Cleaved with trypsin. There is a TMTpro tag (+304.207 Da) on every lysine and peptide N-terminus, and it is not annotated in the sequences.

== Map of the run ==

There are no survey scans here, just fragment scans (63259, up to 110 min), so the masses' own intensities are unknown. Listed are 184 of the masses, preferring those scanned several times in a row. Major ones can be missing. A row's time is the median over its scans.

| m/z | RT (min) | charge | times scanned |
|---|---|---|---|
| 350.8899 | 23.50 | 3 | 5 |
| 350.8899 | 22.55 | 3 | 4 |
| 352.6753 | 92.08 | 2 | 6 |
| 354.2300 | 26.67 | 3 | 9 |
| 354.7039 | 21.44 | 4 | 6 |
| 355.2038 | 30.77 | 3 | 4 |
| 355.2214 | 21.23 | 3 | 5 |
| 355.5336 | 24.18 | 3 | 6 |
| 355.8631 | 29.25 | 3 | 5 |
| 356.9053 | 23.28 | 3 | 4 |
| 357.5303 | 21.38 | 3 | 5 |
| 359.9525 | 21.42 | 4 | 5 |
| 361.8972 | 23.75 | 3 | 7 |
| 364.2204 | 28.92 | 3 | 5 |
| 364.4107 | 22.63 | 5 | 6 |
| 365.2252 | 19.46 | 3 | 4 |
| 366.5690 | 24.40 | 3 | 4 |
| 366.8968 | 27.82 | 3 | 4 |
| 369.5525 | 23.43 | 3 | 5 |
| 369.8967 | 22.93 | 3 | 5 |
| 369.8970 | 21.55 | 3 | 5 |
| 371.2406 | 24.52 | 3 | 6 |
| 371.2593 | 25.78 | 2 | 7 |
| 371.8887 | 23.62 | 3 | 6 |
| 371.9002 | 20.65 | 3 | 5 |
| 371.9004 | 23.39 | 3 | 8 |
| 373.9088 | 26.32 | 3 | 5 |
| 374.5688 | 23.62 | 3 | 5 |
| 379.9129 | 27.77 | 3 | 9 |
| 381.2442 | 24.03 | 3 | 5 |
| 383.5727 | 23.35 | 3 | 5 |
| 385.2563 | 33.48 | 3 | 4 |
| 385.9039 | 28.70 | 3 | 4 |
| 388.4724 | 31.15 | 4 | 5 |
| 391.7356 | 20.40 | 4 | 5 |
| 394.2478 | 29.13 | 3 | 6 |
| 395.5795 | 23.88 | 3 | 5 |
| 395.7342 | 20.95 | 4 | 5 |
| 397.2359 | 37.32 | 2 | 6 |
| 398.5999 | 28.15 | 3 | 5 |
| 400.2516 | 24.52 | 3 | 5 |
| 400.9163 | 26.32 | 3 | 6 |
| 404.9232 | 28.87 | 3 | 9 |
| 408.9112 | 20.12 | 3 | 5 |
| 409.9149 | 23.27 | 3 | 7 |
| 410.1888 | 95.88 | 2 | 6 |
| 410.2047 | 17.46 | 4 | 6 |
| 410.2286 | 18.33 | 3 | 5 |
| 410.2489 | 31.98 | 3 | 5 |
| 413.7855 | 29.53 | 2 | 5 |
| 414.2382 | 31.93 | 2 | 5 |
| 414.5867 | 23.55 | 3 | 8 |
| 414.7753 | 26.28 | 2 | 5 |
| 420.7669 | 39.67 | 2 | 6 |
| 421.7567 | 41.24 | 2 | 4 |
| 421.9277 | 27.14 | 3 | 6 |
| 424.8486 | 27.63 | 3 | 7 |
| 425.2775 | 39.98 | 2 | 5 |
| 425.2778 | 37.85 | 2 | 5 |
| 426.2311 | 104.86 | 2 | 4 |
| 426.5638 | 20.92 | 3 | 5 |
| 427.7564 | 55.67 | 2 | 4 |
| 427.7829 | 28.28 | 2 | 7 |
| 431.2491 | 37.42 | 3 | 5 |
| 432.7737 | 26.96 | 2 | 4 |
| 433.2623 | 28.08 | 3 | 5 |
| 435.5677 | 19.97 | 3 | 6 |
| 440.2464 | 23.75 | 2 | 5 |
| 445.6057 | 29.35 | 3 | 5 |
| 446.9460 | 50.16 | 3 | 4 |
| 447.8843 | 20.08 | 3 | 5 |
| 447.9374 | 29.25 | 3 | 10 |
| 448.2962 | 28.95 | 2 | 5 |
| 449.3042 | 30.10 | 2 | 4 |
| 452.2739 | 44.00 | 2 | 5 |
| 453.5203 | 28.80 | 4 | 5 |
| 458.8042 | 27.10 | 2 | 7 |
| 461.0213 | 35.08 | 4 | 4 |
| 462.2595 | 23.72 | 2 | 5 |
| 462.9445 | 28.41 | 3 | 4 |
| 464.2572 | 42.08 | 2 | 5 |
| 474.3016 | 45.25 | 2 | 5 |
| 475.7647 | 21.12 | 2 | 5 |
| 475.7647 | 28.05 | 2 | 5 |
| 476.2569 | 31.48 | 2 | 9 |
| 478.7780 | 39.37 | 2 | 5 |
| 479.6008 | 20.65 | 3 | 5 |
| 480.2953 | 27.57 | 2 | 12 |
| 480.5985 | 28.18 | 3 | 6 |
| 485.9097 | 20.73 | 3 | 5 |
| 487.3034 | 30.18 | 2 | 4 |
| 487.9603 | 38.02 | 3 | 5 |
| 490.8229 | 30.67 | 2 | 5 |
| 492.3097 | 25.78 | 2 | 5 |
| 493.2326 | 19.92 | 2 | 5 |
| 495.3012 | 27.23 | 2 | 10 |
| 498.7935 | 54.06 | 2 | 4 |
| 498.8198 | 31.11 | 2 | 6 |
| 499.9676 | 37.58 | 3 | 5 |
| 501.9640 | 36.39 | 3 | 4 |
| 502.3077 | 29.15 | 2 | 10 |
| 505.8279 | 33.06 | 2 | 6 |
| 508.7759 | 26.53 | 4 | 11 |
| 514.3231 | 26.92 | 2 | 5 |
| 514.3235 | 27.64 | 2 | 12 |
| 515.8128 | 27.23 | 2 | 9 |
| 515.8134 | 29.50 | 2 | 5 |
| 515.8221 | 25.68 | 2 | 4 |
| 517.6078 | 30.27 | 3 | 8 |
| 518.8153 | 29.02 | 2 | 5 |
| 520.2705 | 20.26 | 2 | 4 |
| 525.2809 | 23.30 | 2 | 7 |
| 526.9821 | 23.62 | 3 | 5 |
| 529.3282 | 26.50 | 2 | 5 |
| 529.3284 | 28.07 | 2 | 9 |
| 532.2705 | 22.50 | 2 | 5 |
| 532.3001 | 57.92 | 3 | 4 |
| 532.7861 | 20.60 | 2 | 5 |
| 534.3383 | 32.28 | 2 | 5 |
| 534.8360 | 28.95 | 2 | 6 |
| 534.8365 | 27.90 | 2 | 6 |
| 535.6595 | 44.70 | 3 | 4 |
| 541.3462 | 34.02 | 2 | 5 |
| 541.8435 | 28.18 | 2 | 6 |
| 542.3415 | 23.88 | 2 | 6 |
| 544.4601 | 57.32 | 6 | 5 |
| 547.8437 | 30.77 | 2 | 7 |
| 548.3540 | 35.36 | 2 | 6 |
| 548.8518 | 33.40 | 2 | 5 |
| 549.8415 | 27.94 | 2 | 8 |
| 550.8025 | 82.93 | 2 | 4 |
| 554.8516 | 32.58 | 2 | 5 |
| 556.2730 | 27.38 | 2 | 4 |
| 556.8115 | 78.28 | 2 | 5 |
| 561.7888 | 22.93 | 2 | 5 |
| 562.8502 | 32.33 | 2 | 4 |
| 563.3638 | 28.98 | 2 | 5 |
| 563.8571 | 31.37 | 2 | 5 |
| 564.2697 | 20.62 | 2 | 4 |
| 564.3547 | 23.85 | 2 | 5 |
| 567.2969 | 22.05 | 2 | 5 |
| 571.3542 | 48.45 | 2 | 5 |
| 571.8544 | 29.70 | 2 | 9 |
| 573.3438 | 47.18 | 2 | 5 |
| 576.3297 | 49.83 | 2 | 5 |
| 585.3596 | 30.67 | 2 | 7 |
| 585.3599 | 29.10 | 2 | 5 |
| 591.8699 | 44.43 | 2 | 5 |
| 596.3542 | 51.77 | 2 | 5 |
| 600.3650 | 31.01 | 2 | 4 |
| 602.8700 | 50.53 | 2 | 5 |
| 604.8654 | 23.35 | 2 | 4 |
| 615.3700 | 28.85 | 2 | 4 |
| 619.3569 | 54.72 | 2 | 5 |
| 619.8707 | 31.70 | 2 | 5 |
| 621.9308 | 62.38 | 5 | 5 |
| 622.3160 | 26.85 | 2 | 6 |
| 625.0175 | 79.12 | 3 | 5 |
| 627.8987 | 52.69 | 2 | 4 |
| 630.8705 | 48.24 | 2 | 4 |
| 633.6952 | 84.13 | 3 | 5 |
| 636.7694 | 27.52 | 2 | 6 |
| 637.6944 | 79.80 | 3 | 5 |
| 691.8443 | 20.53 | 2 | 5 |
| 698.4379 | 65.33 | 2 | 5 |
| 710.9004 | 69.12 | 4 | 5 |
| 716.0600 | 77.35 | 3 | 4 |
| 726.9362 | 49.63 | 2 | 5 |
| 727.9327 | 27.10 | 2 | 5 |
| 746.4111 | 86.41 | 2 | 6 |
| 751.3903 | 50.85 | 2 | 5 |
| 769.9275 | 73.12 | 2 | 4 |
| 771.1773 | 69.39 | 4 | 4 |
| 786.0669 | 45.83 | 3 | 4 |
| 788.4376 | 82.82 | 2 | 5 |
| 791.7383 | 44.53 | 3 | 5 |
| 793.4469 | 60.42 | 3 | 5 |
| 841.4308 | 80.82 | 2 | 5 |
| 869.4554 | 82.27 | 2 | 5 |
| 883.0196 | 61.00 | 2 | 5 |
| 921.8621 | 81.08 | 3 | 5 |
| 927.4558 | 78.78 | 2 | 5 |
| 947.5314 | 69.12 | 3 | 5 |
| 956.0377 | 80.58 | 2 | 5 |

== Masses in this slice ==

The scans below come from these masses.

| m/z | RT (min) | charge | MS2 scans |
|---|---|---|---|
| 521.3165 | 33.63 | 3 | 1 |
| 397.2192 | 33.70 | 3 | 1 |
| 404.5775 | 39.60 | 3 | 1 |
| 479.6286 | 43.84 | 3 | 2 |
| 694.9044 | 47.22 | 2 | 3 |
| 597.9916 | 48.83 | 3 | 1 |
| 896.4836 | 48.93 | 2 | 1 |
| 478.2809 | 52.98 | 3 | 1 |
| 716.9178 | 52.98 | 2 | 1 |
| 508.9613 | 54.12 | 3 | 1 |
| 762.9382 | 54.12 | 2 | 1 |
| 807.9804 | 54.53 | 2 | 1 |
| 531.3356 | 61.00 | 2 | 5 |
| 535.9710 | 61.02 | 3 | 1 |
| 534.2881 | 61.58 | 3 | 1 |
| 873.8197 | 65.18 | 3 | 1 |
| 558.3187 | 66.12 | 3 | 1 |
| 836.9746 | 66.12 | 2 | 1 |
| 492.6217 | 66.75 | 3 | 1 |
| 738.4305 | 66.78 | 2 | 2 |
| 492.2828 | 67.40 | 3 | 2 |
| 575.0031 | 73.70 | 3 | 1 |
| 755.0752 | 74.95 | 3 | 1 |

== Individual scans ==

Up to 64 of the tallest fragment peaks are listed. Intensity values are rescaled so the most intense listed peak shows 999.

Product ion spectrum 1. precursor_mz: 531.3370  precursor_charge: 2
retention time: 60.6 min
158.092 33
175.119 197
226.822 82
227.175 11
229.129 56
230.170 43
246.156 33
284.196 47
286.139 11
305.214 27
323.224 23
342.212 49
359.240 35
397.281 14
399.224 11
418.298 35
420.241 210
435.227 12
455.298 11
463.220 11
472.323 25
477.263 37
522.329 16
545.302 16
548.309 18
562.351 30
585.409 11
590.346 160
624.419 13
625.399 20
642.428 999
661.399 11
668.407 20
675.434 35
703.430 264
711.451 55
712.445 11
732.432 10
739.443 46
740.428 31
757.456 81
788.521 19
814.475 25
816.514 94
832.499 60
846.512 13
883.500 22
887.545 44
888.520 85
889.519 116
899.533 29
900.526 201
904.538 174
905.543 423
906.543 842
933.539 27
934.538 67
Putative peptide: N(+0.98)GLLLAR (confident, 99%)
Labelled peaks: y6 at 642.428 | b4 at 703.430 | b1 at 420.241 | y1 at 175.119 | b3 at 590.346 | b5 at 816.514 | y2-NH3 at 229.129 | y3-NH3 at 342.212 | int GLL at 284.196 | b6 at 887.545 | b2 at 477.263 | y3 at 359.240 | a4 at 675.434 | y2 at 246.156 | y1-NH3 at 158.092 | a3 at 562.351 | intact tag at 305.214 | y4 at 472.323 | y6-NH3 at 625.399 | a5 at 788.521 | parent-H2O²⁺ at 522.329 | int GLLL at 397.281 | int LL at 227.175 | y4-NH3 at 455.298 | y5 at 585.409

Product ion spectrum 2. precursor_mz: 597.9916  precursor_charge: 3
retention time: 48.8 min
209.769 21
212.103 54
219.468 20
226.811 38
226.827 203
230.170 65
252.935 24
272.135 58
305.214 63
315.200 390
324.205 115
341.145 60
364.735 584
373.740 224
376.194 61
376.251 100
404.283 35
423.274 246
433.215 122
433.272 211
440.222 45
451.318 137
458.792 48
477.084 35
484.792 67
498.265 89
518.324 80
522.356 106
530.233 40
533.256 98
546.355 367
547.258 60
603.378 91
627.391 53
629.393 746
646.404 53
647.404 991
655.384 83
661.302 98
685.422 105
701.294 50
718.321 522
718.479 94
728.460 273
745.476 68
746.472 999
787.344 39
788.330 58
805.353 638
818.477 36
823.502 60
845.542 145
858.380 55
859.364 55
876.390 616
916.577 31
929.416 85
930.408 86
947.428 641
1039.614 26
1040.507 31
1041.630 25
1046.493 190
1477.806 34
Putative peptide: AGITVVAASGNNGSNR (confident, 99%)
Labelled peaks: b5 at 746.472 | b4 at 647.404 | b4-H2O at 629.393 | y10 at 947.428 | y8 at 805.353 | y9 at 876.390 | y7 at 718.321 | b3 at 546.355 | b5-H2O at 728.460 | b2 at 433.272 | y11 at 1046.493 | b6 at 845.542 | y4 at 433.215 | b1 at 376.251 | y6 at 661.302 | a5 at 718.479 | y10-NH3 at 930.408 | y10-H2O at 929.416 | intact tag at 305.214 | y3 at 376.194 | y5 at 547.258 | y2-NH3 at 272.135 | y8-NH3 at 788.330 | y9-NH3 at 859.364 | y9-H2O at 858.380 | y7-NH3 at 701.294 | y5-NH3 at 530.233 | y8-H2O at 787.344 | b7 at 916.577

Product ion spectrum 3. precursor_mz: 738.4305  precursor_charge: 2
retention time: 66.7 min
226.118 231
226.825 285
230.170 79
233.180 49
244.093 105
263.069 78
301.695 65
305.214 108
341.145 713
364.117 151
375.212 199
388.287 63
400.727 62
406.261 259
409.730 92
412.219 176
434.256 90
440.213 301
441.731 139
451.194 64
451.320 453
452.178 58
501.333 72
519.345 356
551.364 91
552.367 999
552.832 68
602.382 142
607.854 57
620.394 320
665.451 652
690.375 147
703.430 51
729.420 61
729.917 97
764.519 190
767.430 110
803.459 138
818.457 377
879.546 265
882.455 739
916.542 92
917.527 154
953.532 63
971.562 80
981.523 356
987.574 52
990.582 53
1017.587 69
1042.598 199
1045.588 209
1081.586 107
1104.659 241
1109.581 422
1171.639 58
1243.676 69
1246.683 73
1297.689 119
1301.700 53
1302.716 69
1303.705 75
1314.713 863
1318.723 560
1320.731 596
Putative peptide: EAGQLLANSLR (probable, 90%)
Labelled peaks: a1 at 406.261 | y10 at 1042.598 | b4 at 690.375 | b5 at 803.459 | intact tag at 305.214 | parent-NH3²⁺ at 729.917 | b6 at 916.542 | b1 at 434.256 | y9 at 971.562 | parent-H2O²⁺ at 729.420 | b7 at 987.574
Probably mixed in: TITM(+15.99)DVQPQDVITK [z=3] - y1 at 451.320 | b2 at 519.345 | y2 at 552.367 | b3 at 620.394 | y3 at 665.451 | y4 at 764.519 | b4 at 767.430 | y5 at 879.546 | b5 at 882.455 | b6 at 981.523 | y7 at 1104.659 | b7 at 1109.581

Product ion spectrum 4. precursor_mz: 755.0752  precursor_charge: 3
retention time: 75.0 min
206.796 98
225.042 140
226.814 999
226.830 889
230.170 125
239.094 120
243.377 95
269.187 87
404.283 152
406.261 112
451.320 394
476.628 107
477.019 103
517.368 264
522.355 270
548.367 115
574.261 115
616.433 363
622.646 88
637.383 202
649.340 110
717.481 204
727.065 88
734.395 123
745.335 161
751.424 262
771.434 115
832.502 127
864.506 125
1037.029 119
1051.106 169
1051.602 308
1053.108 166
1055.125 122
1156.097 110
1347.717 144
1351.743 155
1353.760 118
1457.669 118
Putative peptide: VIVTDM(+15.99)DGTFLNDAK (confident, 99%)
Labelled peaks: y1 at 451.320 | b3 at 616.433 | y2 at 522.355 | b2 at 517.368 | y4 at 751.424 | b4 at 717.481 | y3 at 637.383 | b1 at 404.283 | b5 at 832.502 | y5 at 864.506 | y4-NH3 at 734.395

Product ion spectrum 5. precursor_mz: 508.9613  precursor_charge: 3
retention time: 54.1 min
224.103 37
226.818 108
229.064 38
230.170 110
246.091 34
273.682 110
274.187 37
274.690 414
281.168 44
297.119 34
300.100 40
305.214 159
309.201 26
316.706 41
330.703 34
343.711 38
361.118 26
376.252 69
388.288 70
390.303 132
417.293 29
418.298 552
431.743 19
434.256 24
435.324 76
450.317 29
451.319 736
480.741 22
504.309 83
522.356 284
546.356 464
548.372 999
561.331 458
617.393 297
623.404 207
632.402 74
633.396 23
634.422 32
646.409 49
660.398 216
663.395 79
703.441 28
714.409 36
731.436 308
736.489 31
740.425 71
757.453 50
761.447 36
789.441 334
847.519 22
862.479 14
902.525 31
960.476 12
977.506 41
Putative peptide: IQANMDPK (confident, 99%)
Labelled peaks: y2 at 548.372 | y1 at 451.319 | b1 at 418.298 | b2 at 546.356 | y2²⁺ at 274.690 | b4 at 731.436 | b3 at 617.393 | intact tag at 305.214 | a1 at 390.303 | y3 at 663.395 | b6 at 977.506 | b4-NH3 at 714.409 | int NM at 246.091 | a4 at 703.441 | int NMD at 361.118 | b5 at 862.479 | b6-NH3 at 960.476

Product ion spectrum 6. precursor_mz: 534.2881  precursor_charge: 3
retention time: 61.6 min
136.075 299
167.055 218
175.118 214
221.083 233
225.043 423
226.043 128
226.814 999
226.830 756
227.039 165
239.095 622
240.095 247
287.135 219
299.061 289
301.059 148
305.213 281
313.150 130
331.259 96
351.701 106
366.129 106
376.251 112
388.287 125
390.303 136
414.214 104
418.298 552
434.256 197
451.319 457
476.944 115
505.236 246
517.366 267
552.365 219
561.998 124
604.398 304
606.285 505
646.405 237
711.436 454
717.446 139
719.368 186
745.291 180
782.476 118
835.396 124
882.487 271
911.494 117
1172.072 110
Putative peptide: IVSYDLTSQDR (confident, 99%)
Labelled peaks: b1 at 418.298 | y5 at 606.285 | b3 at 604.398 | imm(Y) at 136.075 | intact tag at 305.213 | b5 at 882.487 | b2 at 517.366 | y4 at 505.236 | y1 at 175.118 | y6 at 719.368 | a1 at 390.303 | int SYD at 366.129

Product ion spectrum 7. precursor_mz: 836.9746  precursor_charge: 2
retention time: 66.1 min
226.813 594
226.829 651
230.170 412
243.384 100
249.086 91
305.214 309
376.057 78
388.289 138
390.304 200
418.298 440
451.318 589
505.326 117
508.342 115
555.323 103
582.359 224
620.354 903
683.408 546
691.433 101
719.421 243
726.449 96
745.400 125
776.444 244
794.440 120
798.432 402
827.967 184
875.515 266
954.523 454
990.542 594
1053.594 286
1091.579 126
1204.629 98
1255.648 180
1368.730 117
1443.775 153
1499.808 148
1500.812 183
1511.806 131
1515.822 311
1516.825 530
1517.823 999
Putative peptide: LSDVGVDTMK (confident, 99%)
Labelled peaks: b3 at 620.354 | b7 at 990.542 | y1 at 451.318 | y3 at 683.408 | y6 at 954.523 | b1 at 418.298 | y4 at 798.432 | intact tag at 305.214 | y7 at 1053.594 | b6 at 875.515 | b5 at 776.444 | b4 at 719.421 | y2 at 582.359 | a1 at 390.304 | parent-H2O²⁺ at 827.967 | y9 at 1255.648 | b8 at 1091.579 | b2 at 505.326 | a4 at 691.433 | b9-H2O at 1204.629

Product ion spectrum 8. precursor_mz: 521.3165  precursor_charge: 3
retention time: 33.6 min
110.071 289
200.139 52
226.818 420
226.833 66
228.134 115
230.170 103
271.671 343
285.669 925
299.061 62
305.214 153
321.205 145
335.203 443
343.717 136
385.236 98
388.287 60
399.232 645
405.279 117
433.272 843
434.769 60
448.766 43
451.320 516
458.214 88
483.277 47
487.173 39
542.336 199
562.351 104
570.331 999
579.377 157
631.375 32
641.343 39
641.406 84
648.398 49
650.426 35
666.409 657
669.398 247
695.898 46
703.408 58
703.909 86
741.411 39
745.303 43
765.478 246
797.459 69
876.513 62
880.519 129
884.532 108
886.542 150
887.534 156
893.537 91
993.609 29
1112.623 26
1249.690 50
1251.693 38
Putative peptide: QHVQVSQK (confident, 99%)
Labelled peaks: b2 at 570.331 | b2²⁺ at 285.669 | b1 at 433.272 | y3 at 666.409 | b4²⁺ at 399.232 | y1 at 451.320 | b3²⁺ at 335.203 | imm(H) at 110.071 | b3 at 669.398 | y4 at 765.478 | a2 at 542.336 | y2 at 579.377 | intact tag at 305.214 | a1 at 405.279 | int VQ at 228.134 | y2-NH3 at 562.351 | y5 at 893.537 | a3 at 641.406 | b4 at 797.459 | y5-NH3 at 876.513 | int VQ-CO at 200.139 | y3-H2O at 648.398 | b6-H2O²⁺ at 483.277 | b5²⁺ at 448.766

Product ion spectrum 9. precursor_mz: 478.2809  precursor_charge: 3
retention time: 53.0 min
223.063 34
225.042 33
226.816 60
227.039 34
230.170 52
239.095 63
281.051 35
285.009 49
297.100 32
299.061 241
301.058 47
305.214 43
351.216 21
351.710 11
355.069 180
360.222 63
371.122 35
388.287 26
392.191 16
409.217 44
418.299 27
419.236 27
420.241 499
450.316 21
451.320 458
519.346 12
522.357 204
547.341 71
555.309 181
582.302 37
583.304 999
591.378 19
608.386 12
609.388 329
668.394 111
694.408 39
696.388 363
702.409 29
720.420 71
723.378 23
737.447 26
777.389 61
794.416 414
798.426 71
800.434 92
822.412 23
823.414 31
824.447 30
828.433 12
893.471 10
Putative peptide: DYLQSAK (confident, 99%)
Labelled peaks: b2 at 583.304 | b1 at 420.241 | y1 at 451.320 | b3 at 696.388 | y3 at 609.388 | y2 at 522.357 | a2 at 555.309 | a3 at 668.394 | y4-NH3 at 720.420 | y4-H2O²⁺ at 360.222 | intact tag at 305.214 | b4 at 824.447 | y4 at 737.447 | y3-H2O at 591.378 | b5-H2O at 893.471

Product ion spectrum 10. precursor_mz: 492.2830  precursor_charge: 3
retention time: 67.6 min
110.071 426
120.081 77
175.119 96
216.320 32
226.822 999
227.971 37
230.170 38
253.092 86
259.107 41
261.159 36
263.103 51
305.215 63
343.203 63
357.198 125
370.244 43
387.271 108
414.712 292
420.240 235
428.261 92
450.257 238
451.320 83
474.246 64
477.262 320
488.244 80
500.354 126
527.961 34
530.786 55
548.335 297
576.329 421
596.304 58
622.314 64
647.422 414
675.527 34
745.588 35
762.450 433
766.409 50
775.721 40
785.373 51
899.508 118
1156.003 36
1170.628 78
Putative peptide: N(+0.98)GVHDFILVR (confident, 99%)
Labelled peaks: y6 at 762.450 | imm(H) at 110.071 | b3 at 576.329 | y5 at 647.422 | b2 at 477.262 | a3 at 548.335 | b5²⁺ at 414.712 | y7²⁺ at 450.257 | b1 at 420.240 | y4 at 500.354 | b4²⁺ at 357.198 | y7 at 899.508 | y3 at 387.271 | y1 at 175.119 | int HD at 253.092 | b6²⁺ at 488.244 | imm(F) at 120.081 | intact tag at 305.215 | int DF at 263.103 | y3-NH3 at 370.244 | int FI at 261.159

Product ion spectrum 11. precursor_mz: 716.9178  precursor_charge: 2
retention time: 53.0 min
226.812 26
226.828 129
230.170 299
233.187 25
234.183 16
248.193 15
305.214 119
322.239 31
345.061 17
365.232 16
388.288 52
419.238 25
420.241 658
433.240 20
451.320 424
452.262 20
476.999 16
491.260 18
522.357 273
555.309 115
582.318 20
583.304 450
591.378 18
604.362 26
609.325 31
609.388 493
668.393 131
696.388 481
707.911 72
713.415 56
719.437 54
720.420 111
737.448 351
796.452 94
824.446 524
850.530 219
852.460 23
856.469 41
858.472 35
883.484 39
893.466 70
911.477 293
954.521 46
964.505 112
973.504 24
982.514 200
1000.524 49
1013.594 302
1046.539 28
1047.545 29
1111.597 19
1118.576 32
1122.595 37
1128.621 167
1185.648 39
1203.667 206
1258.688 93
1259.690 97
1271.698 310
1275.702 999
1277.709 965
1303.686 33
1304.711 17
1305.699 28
Same neutral mass as scan 9, in a different charge state and at about the same time. Recurring here: scan 9's b1, b2, b3, b4, y1, y2, y3 and y4.
Putative peptide: DYLQSAK (confident, 99%)
Labelled peaks: b1 at 420.241 | b4 at 824.446 | y3 at 609.388 | b3 at 696.388 | b2 at 583.304 | y1 at 451.320 | y4 at 737.448 | y6 at 1013.594 | b5 at 911.477 | y2 at 522.357 | y5 at 850.530 | b6 at 982.514 | a3 at 668.393 | intact tag at 305.214 | a2 at 555.309 | b6-H2O at 964.505 | y4-NH3 at 720.420 | a4 at 796.452 | parent-H2O²⁺ at 707.911 | b5-H2O at 893.466 | y4-H2O at 719.437 | a6 at 954.521 | a5 at 883.484 | y3-H2O at 591.378

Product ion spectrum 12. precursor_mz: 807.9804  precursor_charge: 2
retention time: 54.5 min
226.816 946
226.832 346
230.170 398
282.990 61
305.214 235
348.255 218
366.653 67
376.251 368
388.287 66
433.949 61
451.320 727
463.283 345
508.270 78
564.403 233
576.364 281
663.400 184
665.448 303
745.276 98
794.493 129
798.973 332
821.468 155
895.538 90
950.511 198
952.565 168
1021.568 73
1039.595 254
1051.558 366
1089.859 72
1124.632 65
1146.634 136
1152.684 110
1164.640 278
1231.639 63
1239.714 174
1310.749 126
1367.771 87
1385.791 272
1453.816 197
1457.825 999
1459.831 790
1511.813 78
Putative peptide: ASLSGTQ(+0.98)TIK (confident, 99%)
Labelled peaks: y1 at 451.320 | b1 at 376.251 | b8 at 1051.558 | b2 at 463.283 | parent-H2O²⁺ at 798.973 | y3 at 665.448 | b3 at 576.364 | b9 at 1164.640 | y7 at 1039.595 | intact tag at 305.214 | y2 at 564.403 | a1 at 348.255 | b7 at 950.511 | b4 at 663.400 | y9 at 1239.714 | y6 at 952.565 | b6 at 821.468 | b9-H2O at 1146.634 | y4 at 794.493 | y8 at 1152.684 | y5 at 895.538

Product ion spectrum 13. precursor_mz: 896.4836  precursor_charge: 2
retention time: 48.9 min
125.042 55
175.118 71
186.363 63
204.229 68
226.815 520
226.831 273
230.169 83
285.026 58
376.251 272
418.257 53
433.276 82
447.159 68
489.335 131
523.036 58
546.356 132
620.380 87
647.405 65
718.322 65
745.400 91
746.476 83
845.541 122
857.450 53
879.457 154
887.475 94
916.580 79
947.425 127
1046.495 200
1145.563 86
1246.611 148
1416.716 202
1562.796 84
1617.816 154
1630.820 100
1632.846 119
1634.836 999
Same neutral mass as scan 2, in a different charge state and at about the same time. The peaks in common include scan 2's b3, b4, b5, b6, b7, y7, y10 and y11.
Putative peptide: AGITVVAASGNNGSNR (confident, 99%)
Labelled peaks: b1 at 376.251 | y15 at 1416.716 | y11 at 1046.495 | y13 at 1246.611 | b3 at 546.356 | y10 at 947.425 | b6 at 845.541 | parent-H2O²⁺ at 887.475 | y12 at 1145.563 | b5 at 746.476 | b2 at 433.276 | b7 at 916.580 | y1 at 175.118 | y7 at 718.322 | b4 at 647.405

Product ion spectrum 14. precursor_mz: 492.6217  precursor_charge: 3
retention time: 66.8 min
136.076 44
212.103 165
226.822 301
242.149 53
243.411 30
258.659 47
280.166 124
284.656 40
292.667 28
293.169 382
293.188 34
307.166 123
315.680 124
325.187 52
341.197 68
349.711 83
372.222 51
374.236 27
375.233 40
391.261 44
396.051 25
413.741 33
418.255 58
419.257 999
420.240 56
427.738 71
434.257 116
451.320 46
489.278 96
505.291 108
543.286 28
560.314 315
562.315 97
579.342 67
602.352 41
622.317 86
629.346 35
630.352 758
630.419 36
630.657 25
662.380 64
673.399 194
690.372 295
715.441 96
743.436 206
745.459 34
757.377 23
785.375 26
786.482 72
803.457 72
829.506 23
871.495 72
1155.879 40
Same neutral mass as scan 3, at another charge and at about the same time. Recurring here: scan 3's b1, b4 and b5.
Putative peptide: EAGQLLANSLR (confident, 99%)
Labelled peaks: y5 at 560.314 | b4 at 690.372 | y6 at 673.399 | b1 at 434.257 | b2 at 505.291 | b3 at 562.315 | y4 at 489.278 | y7 at 786.482 | b5 at 803.457 | a4 at 662.380 | y3 at 375.233 | y5-NH3 at 543.286

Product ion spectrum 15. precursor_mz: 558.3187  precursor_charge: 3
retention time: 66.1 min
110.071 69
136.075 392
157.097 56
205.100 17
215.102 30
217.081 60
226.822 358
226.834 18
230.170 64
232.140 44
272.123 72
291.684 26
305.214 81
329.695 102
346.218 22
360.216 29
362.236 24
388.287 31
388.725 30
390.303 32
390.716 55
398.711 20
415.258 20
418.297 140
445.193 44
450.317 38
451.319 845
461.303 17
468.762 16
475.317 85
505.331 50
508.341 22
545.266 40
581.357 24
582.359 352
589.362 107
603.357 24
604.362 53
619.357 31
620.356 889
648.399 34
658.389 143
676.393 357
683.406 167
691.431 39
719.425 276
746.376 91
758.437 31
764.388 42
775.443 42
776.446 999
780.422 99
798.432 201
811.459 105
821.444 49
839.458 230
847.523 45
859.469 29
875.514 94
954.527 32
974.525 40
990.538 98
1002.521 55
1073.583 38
The same neutral mass as scan 7, in a different charge state and at about the same time. Shared peaks include scan 7's b5, b6, b7, y1, y2, y3, y4 and y6.
Putative peptide: LSDVGVDTMK (confident, 99%)
Labelled peaks: b5 at 776.446 | b3 at 620.356 | y1 at 451.319 | y2 at 582.359 | b4 at 719.425 | y4 at 798.432 | y3 at 683.406 | b1 at 418.297 | y4-H2O at 780.422 | b7 at 990.538 | b6 at 875.514 | intact tag at 305.214 | int DVG at 272.123 | int DT at 217.081 | int VG at 157.097 | y4-H2O²⁺ at 390.716 | b2 at 505.331 | a6 at 847.523 | a4 at 691.431 | b8-H2O at 1073.583 | y6 at 954.527 | a1 at 390.303 | b5-H2O at 758.437 | int DV at 215.102 | y2²⁺ at 291.684 | y6-H2O²⁺ at 468.762

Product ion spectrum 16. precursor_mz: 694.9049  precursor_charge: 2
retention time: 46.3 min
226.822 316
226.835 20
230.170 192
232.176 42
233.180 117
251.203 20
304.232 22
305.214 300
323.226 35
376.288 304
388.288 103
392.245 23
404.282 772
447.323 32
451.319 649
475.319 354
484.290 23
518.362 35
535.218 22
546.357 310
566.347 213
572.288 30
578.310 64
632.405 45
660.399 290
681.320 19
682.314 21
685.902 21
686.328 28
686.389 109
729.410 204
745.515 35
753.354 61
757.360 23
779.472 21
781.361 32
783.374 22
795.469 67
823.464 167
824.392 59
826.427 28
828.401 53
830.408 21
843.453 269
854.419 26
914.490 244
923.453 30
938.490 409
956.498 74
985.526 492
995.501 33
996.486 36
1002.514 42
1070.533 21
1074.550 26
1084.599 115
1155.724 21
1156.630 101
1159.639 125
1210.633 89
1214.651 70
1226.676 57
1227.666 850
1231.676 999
Putative peptide: VAANYDK (confident, 99%)
Labelled peaks: b1 at 404.282 | y1 at 451.319 | y6 at 985.526 | b6 at 938.490 | b2 at 475.319 | b3 at 546.357 | a1 at 376.288 | intact tag at 305.214 | b4 at 660.399 | y4 at 843.453 | y5 at 914.490 | y2 at 566.347 | y3 at 729.410 | b5 at 823.464 | parent-NH3²⁺ at 686.389 | a5 at 795.469 | a4 at 632.405 | a3 at 518.362 | a2 at 447.323 | y4-NH3 at 826.427 | parent-H2O²⁺ at 685.902

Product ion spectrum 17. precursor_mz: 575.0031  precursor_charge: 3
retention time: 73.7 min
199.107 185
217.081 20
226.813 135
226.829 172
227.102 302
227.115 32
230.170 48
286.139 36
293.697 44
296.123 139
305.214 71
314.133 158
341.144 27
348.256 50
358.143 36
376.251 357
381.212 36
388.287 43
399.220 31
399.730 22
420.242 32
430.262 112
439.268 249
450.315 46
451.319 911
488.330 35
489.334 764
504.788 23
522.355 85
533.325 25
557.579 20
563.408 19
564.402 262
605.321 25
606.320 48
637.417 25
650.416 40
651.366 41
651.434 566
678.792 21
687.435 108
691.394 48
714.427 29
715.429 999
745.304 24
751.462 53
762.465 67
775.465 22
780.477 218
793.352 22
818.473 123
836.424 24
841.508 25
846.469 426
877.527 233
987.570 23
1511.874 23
Putative peptide: ALPEMPESLK (confident, 99%)
Labelled peaks: b4 at 715.429 | y1 at 451.319 | b2 at 489.334 | y3 at 651.434 | b5 at 846.469 | b1 at 376.251 | int PE at 227.102 | y2 at 564.402 | y5²⁺ at 439.268 | y5 at 877.527 | y4 at 780.477 | int PE-CO at 199.107 | int PES at 314.133 | int PES-H2O at 296.123 | a5 at 818.473 | y5-H2O²⁺ at 430.262 | a4 at 687.435 | intact tag at 305.214 | y4-H2O at 762.465 | a1 at 348.256 | int PEM at 358.143 | y6²⁺ at 504.788 | int ES at 217.081

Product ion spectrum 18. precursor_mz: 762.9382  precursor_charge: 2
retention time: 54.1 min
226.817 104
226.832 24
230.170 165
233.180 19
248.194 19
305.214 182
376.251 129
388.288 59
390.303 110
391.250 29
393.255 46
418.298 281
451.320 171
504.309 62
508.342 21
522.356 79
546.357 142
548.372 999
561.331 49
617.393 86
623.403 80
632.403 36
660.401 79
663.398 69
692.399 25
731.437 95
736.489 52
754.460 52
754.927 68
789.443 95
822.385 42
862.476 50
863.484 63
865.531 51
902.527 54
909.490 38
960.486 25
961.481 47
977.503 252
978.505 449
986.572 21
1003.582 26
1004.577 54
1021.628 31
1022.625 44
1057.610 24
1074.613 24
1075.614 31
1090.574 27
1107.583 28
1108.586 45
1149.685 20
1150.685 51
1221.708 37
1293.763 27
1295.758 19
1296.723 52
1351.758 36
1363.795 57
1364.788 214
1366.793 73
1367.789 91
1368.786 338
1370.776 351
Same neutral mass as scan 5, at another charge and at about the same time. Shared peaks include that scan's b2, b3, b4, b5, b6, y1, y2 and y3.
Putative peptide: IQANMDPK (confident, 99%)
Labelled peaks: y2 at 548.372 | b1 at 418.298 | b6 at 977.503 | intact tag at 305.214 | y1 at 451.320 | b2 at 546.357 | a1 at 390.303 | b4 at 731.437 | b3 at 617.393 | y3 at 663.398 | b5 at 862.476 | y7 at 1107.583

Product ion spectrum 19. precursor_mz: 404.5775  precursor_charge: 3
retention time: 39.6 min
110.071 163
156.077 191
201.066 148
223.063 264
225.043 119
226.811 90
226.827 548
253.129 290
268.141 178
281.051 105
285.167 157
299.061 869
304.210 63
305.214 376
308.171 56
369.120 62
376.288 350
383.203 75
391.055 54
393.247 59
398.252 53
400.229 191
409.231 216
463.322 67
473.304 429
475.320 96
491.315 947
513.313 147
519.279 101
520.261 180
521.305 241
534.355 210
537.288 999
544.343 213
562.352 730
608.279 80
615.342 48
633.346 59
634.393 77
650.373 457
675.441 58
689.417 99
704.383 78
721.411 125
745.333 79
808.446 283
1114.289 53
Putative peptide: VSALQRPH (confident, 99%)
Labelled peaks: y4 at 537.288 | b2 at 491.315 | b3 at 562.352 | y5 at 650.373 | b2-H2O at 473.304 | intact tag at 305.214 | a1 at 376.288 | y2 at 253.129 | y7 at 808.446 | y3 at 409.231 | b3-H2O at 544.343 | a3 at 534.355 | y1 at 156.077 | y4-NH3 at 520.261 | imm(H) at 110.071 | int QR at 285.167 | y6 at 721.411 | y4-H2O at 519.279 | y6-NH3 at 704.383 | a2 at 463.322 | y5-NH3 at 633.346 | b4 at 675.441 | int LQR at 398.252

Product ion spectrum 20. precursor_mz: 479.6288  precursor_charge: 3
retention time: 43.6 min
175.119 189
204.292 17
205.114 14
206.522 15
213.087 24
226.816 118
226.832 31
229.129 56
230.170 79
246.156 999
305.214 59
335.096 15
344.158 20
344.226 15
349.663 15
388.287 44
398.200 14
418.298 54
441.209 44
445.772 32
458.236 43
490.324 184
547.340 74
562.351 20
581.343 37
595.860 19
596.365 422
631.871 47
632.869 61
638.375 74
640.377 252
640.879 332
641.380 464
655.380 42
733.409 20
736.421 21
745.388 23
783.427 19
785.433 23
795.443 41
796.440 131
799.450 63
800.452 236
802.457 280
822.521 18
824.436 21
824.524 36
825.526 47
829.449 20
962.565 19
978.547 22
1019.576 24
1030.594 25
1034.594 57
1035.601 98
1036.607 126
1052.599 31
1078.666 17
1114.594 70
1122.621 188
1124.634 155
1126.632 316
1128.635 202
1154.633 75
Putative peptide: LEKPDAR (likely, 80%)
Labelled peaks: y2 at 246.156 | b5²⁺ at 596.365 | y1 at 175.119 | b3²⁺ at 490.324 | b2 at 547.340 | intact tag at 305.214 | y2-NH3 at 229.129 | b1 at 418.298 | y4-NH3 at 441.209 | y4 at 458.236 | y5²⁺ at 445.772 | y6 at 1019.576 | y3-NH3 at 344.158

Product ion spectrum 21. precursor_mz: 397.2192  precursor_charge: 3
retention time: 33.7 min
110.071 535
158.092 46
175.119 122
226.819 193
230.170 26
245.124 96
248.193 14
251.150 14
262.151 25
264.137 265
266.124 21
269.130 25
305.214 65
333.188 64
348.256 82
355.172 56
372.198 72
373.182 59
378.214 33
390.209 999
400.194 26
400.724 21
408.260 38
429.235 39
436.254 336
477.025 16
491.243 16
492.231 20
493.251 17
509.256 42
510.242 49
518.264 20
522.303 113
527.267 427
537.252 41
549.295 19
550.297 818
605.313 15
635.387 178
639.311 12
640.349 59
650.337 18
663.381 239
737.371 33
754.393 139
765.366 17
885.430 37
Putative peptide: MNLHGASR (confident, 99%)
Labelled peaks: y4 at 390.209 | b2 at 550.297 | imm(H) at 110.071 | y5 at 527.267 | b1 at 436.254 | y5²⁺ at 264.137 | b3 at 663.381 | a3 at 635.387 | y7 at 754.393 | y1 at 175.119 | a2 at 522.303 | y2-NH3 at 245.124 | y4-H2O at 372.198 | intact tag at 305.214 | y3 at 333.188 | y6 at 640.349 | y4-NH3 at 373.182 | y5-NH3 at 510.242 | y1-NH3 at 158.092 | y5-H2O at 509.256 | b5²⁺ at 429.235 | a1 at 408.260 | y7-NH3 at 737.371 | y2 at 262.151 | int HGA at 266.124 | b4²⁺ at 400.724 | int LH at 251.150

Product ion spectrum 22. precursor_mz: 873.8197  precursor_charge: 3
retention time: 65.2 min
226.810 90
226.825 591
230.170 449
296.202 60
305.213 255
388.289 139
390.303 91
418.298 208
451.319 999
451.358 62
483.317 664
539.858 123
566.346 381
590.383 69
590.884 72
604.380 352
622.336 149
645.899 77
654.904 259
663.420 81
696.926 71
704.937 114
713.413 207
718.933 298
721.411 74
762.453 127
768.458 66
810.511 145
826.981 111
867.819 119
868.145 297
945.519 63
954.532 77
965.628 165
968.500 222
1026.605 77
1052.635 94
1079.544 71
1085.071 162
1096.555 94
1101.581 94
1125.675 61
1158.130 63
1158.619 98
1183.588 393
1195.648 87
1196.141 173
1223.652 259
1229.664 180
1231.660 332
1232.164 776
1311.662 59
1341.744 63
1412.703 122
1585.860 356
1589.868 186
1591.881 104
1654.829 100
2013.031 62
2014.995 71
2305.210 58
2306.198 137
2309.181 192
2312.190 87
Putative peptide: LKDLETQSQD(-18.01)GTFDK (possible, 50%) / LKDLETQSQDGT(-18.01)FDK (unlikely, 35%)
Same sequence; the site is what is uncertain.
Labelled peaks (top candidate): y1 at 451.319 | b3²⁺ at 483.317 | y8 at 1183.588 | y2 at 566.346 | b5²⁺ at 604.380 | b7²⁺ at 718.933 | parent-NH3³⁺ at 868.145 | b6²⁺ at 654.904 | intact tag at 305.213 | y6 at 968.500 | b1 at 418.298 | y3 at 713.413 | b3 at 965.628 | b14²⁺ at 1085.071 | b8²⁺ at 762.453 | b4²⁺ at 539.858 | y10 at 1412.703 | parent-H2O³⁺ at 867.819 | y12 at 1654.829 | y14²⁺ at 1101.581 | y7 at 1096.555 | a1 at 390.303 | b6-H2O²⁺ at 645.899

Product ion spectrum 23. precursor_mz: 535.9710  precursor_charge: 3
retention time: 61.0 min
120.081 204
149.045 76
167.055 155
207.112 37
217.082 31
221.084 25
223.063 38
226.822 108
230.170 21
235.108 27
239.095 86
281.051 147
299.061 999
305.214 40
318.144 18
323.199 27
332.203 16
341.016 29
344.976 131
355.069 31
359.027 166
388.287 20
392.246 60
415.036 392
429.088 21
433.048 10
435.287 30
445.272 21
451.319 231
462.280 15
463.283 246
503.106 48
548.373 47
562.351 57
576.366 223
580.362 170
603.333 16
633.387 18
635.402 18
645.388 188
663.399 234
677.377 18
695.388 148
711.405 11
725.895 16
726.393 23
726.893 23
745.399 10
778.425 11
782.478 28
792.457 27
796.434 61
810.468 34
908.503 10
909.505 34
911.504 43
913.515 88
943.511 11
Putative peptide: SAISFTDEK (confident, 99%)
Labelled peaks: b2 at 463.283 | b4 at 663.399 | y1 at 451.319 | b3 at 576.366 | imm(F) at 120.081 | b4-H2O at 645.388 | y2 at 580.362 | y3 at 695.388 | y4 at 796.434 | b1 at 392.246 | y2-H2O at 562.351 | a3 at 548.373 | intact tag at 305.214 | int SF-CO at 207.112 | b5 at 810.468 | int TD at 217.082 | a2 at 435.287 | b5-H2O at 792.457 | int SF at 235.108 | b2-H2O at 445.272 | y3-H2O at 677.377 | a4 at 635.402 | y4-H2O at 778.425 | y5 at 943.511

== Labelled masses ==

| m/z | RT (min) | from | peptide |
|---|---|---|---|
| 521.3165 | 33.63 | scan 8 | QHVQVSQK |
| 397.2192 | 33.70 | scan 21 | MNLHGASR |
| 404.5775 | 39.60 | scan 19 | VSALQRPH |
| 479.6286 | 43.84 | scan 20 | LEKPDAR (uncertain) |
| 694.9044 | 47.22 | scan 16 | VAANYDK |
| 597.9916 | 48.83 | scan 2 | AGITVVAASGNNGSNR |
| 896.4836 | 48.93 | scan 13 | AGITVVAASGNNGSNR |
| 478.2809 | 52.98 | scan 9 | DYLQSAK |
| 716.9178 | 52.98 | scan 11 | DYLQSAK |
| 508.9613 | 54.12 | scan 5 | IQANMDPK |
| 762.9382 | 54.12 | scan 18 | IQANMDPK |
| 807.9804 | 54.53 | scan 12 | ASLSGTQ(+0.98)TIK |
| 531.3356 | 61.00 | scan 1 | N(+0.98)GLLLAR |
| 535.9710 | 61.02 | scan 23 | SAISFTDEK |
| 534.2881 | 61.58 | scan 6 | IVSYDLTSQDR |
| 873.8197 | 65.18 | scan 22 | LKDLETQSQD(-18.01)GTFDK (site uncertain) |
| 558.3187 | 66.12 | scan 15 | LSDVGVDTMK |
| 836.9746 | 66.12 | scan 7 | LSDVGVDTMK |
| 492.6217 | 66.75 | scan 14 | EAGQLLANSLR |
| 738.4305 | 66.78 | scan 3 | EAGQLLANSLR |
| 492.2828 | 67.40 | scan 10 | N(+0.98)GVHDFILVR |
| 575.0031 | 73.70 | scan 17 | ALPEMPESLK |
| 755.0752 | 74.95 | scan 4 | VIVTDM(+15.99)DGTFLNDAK |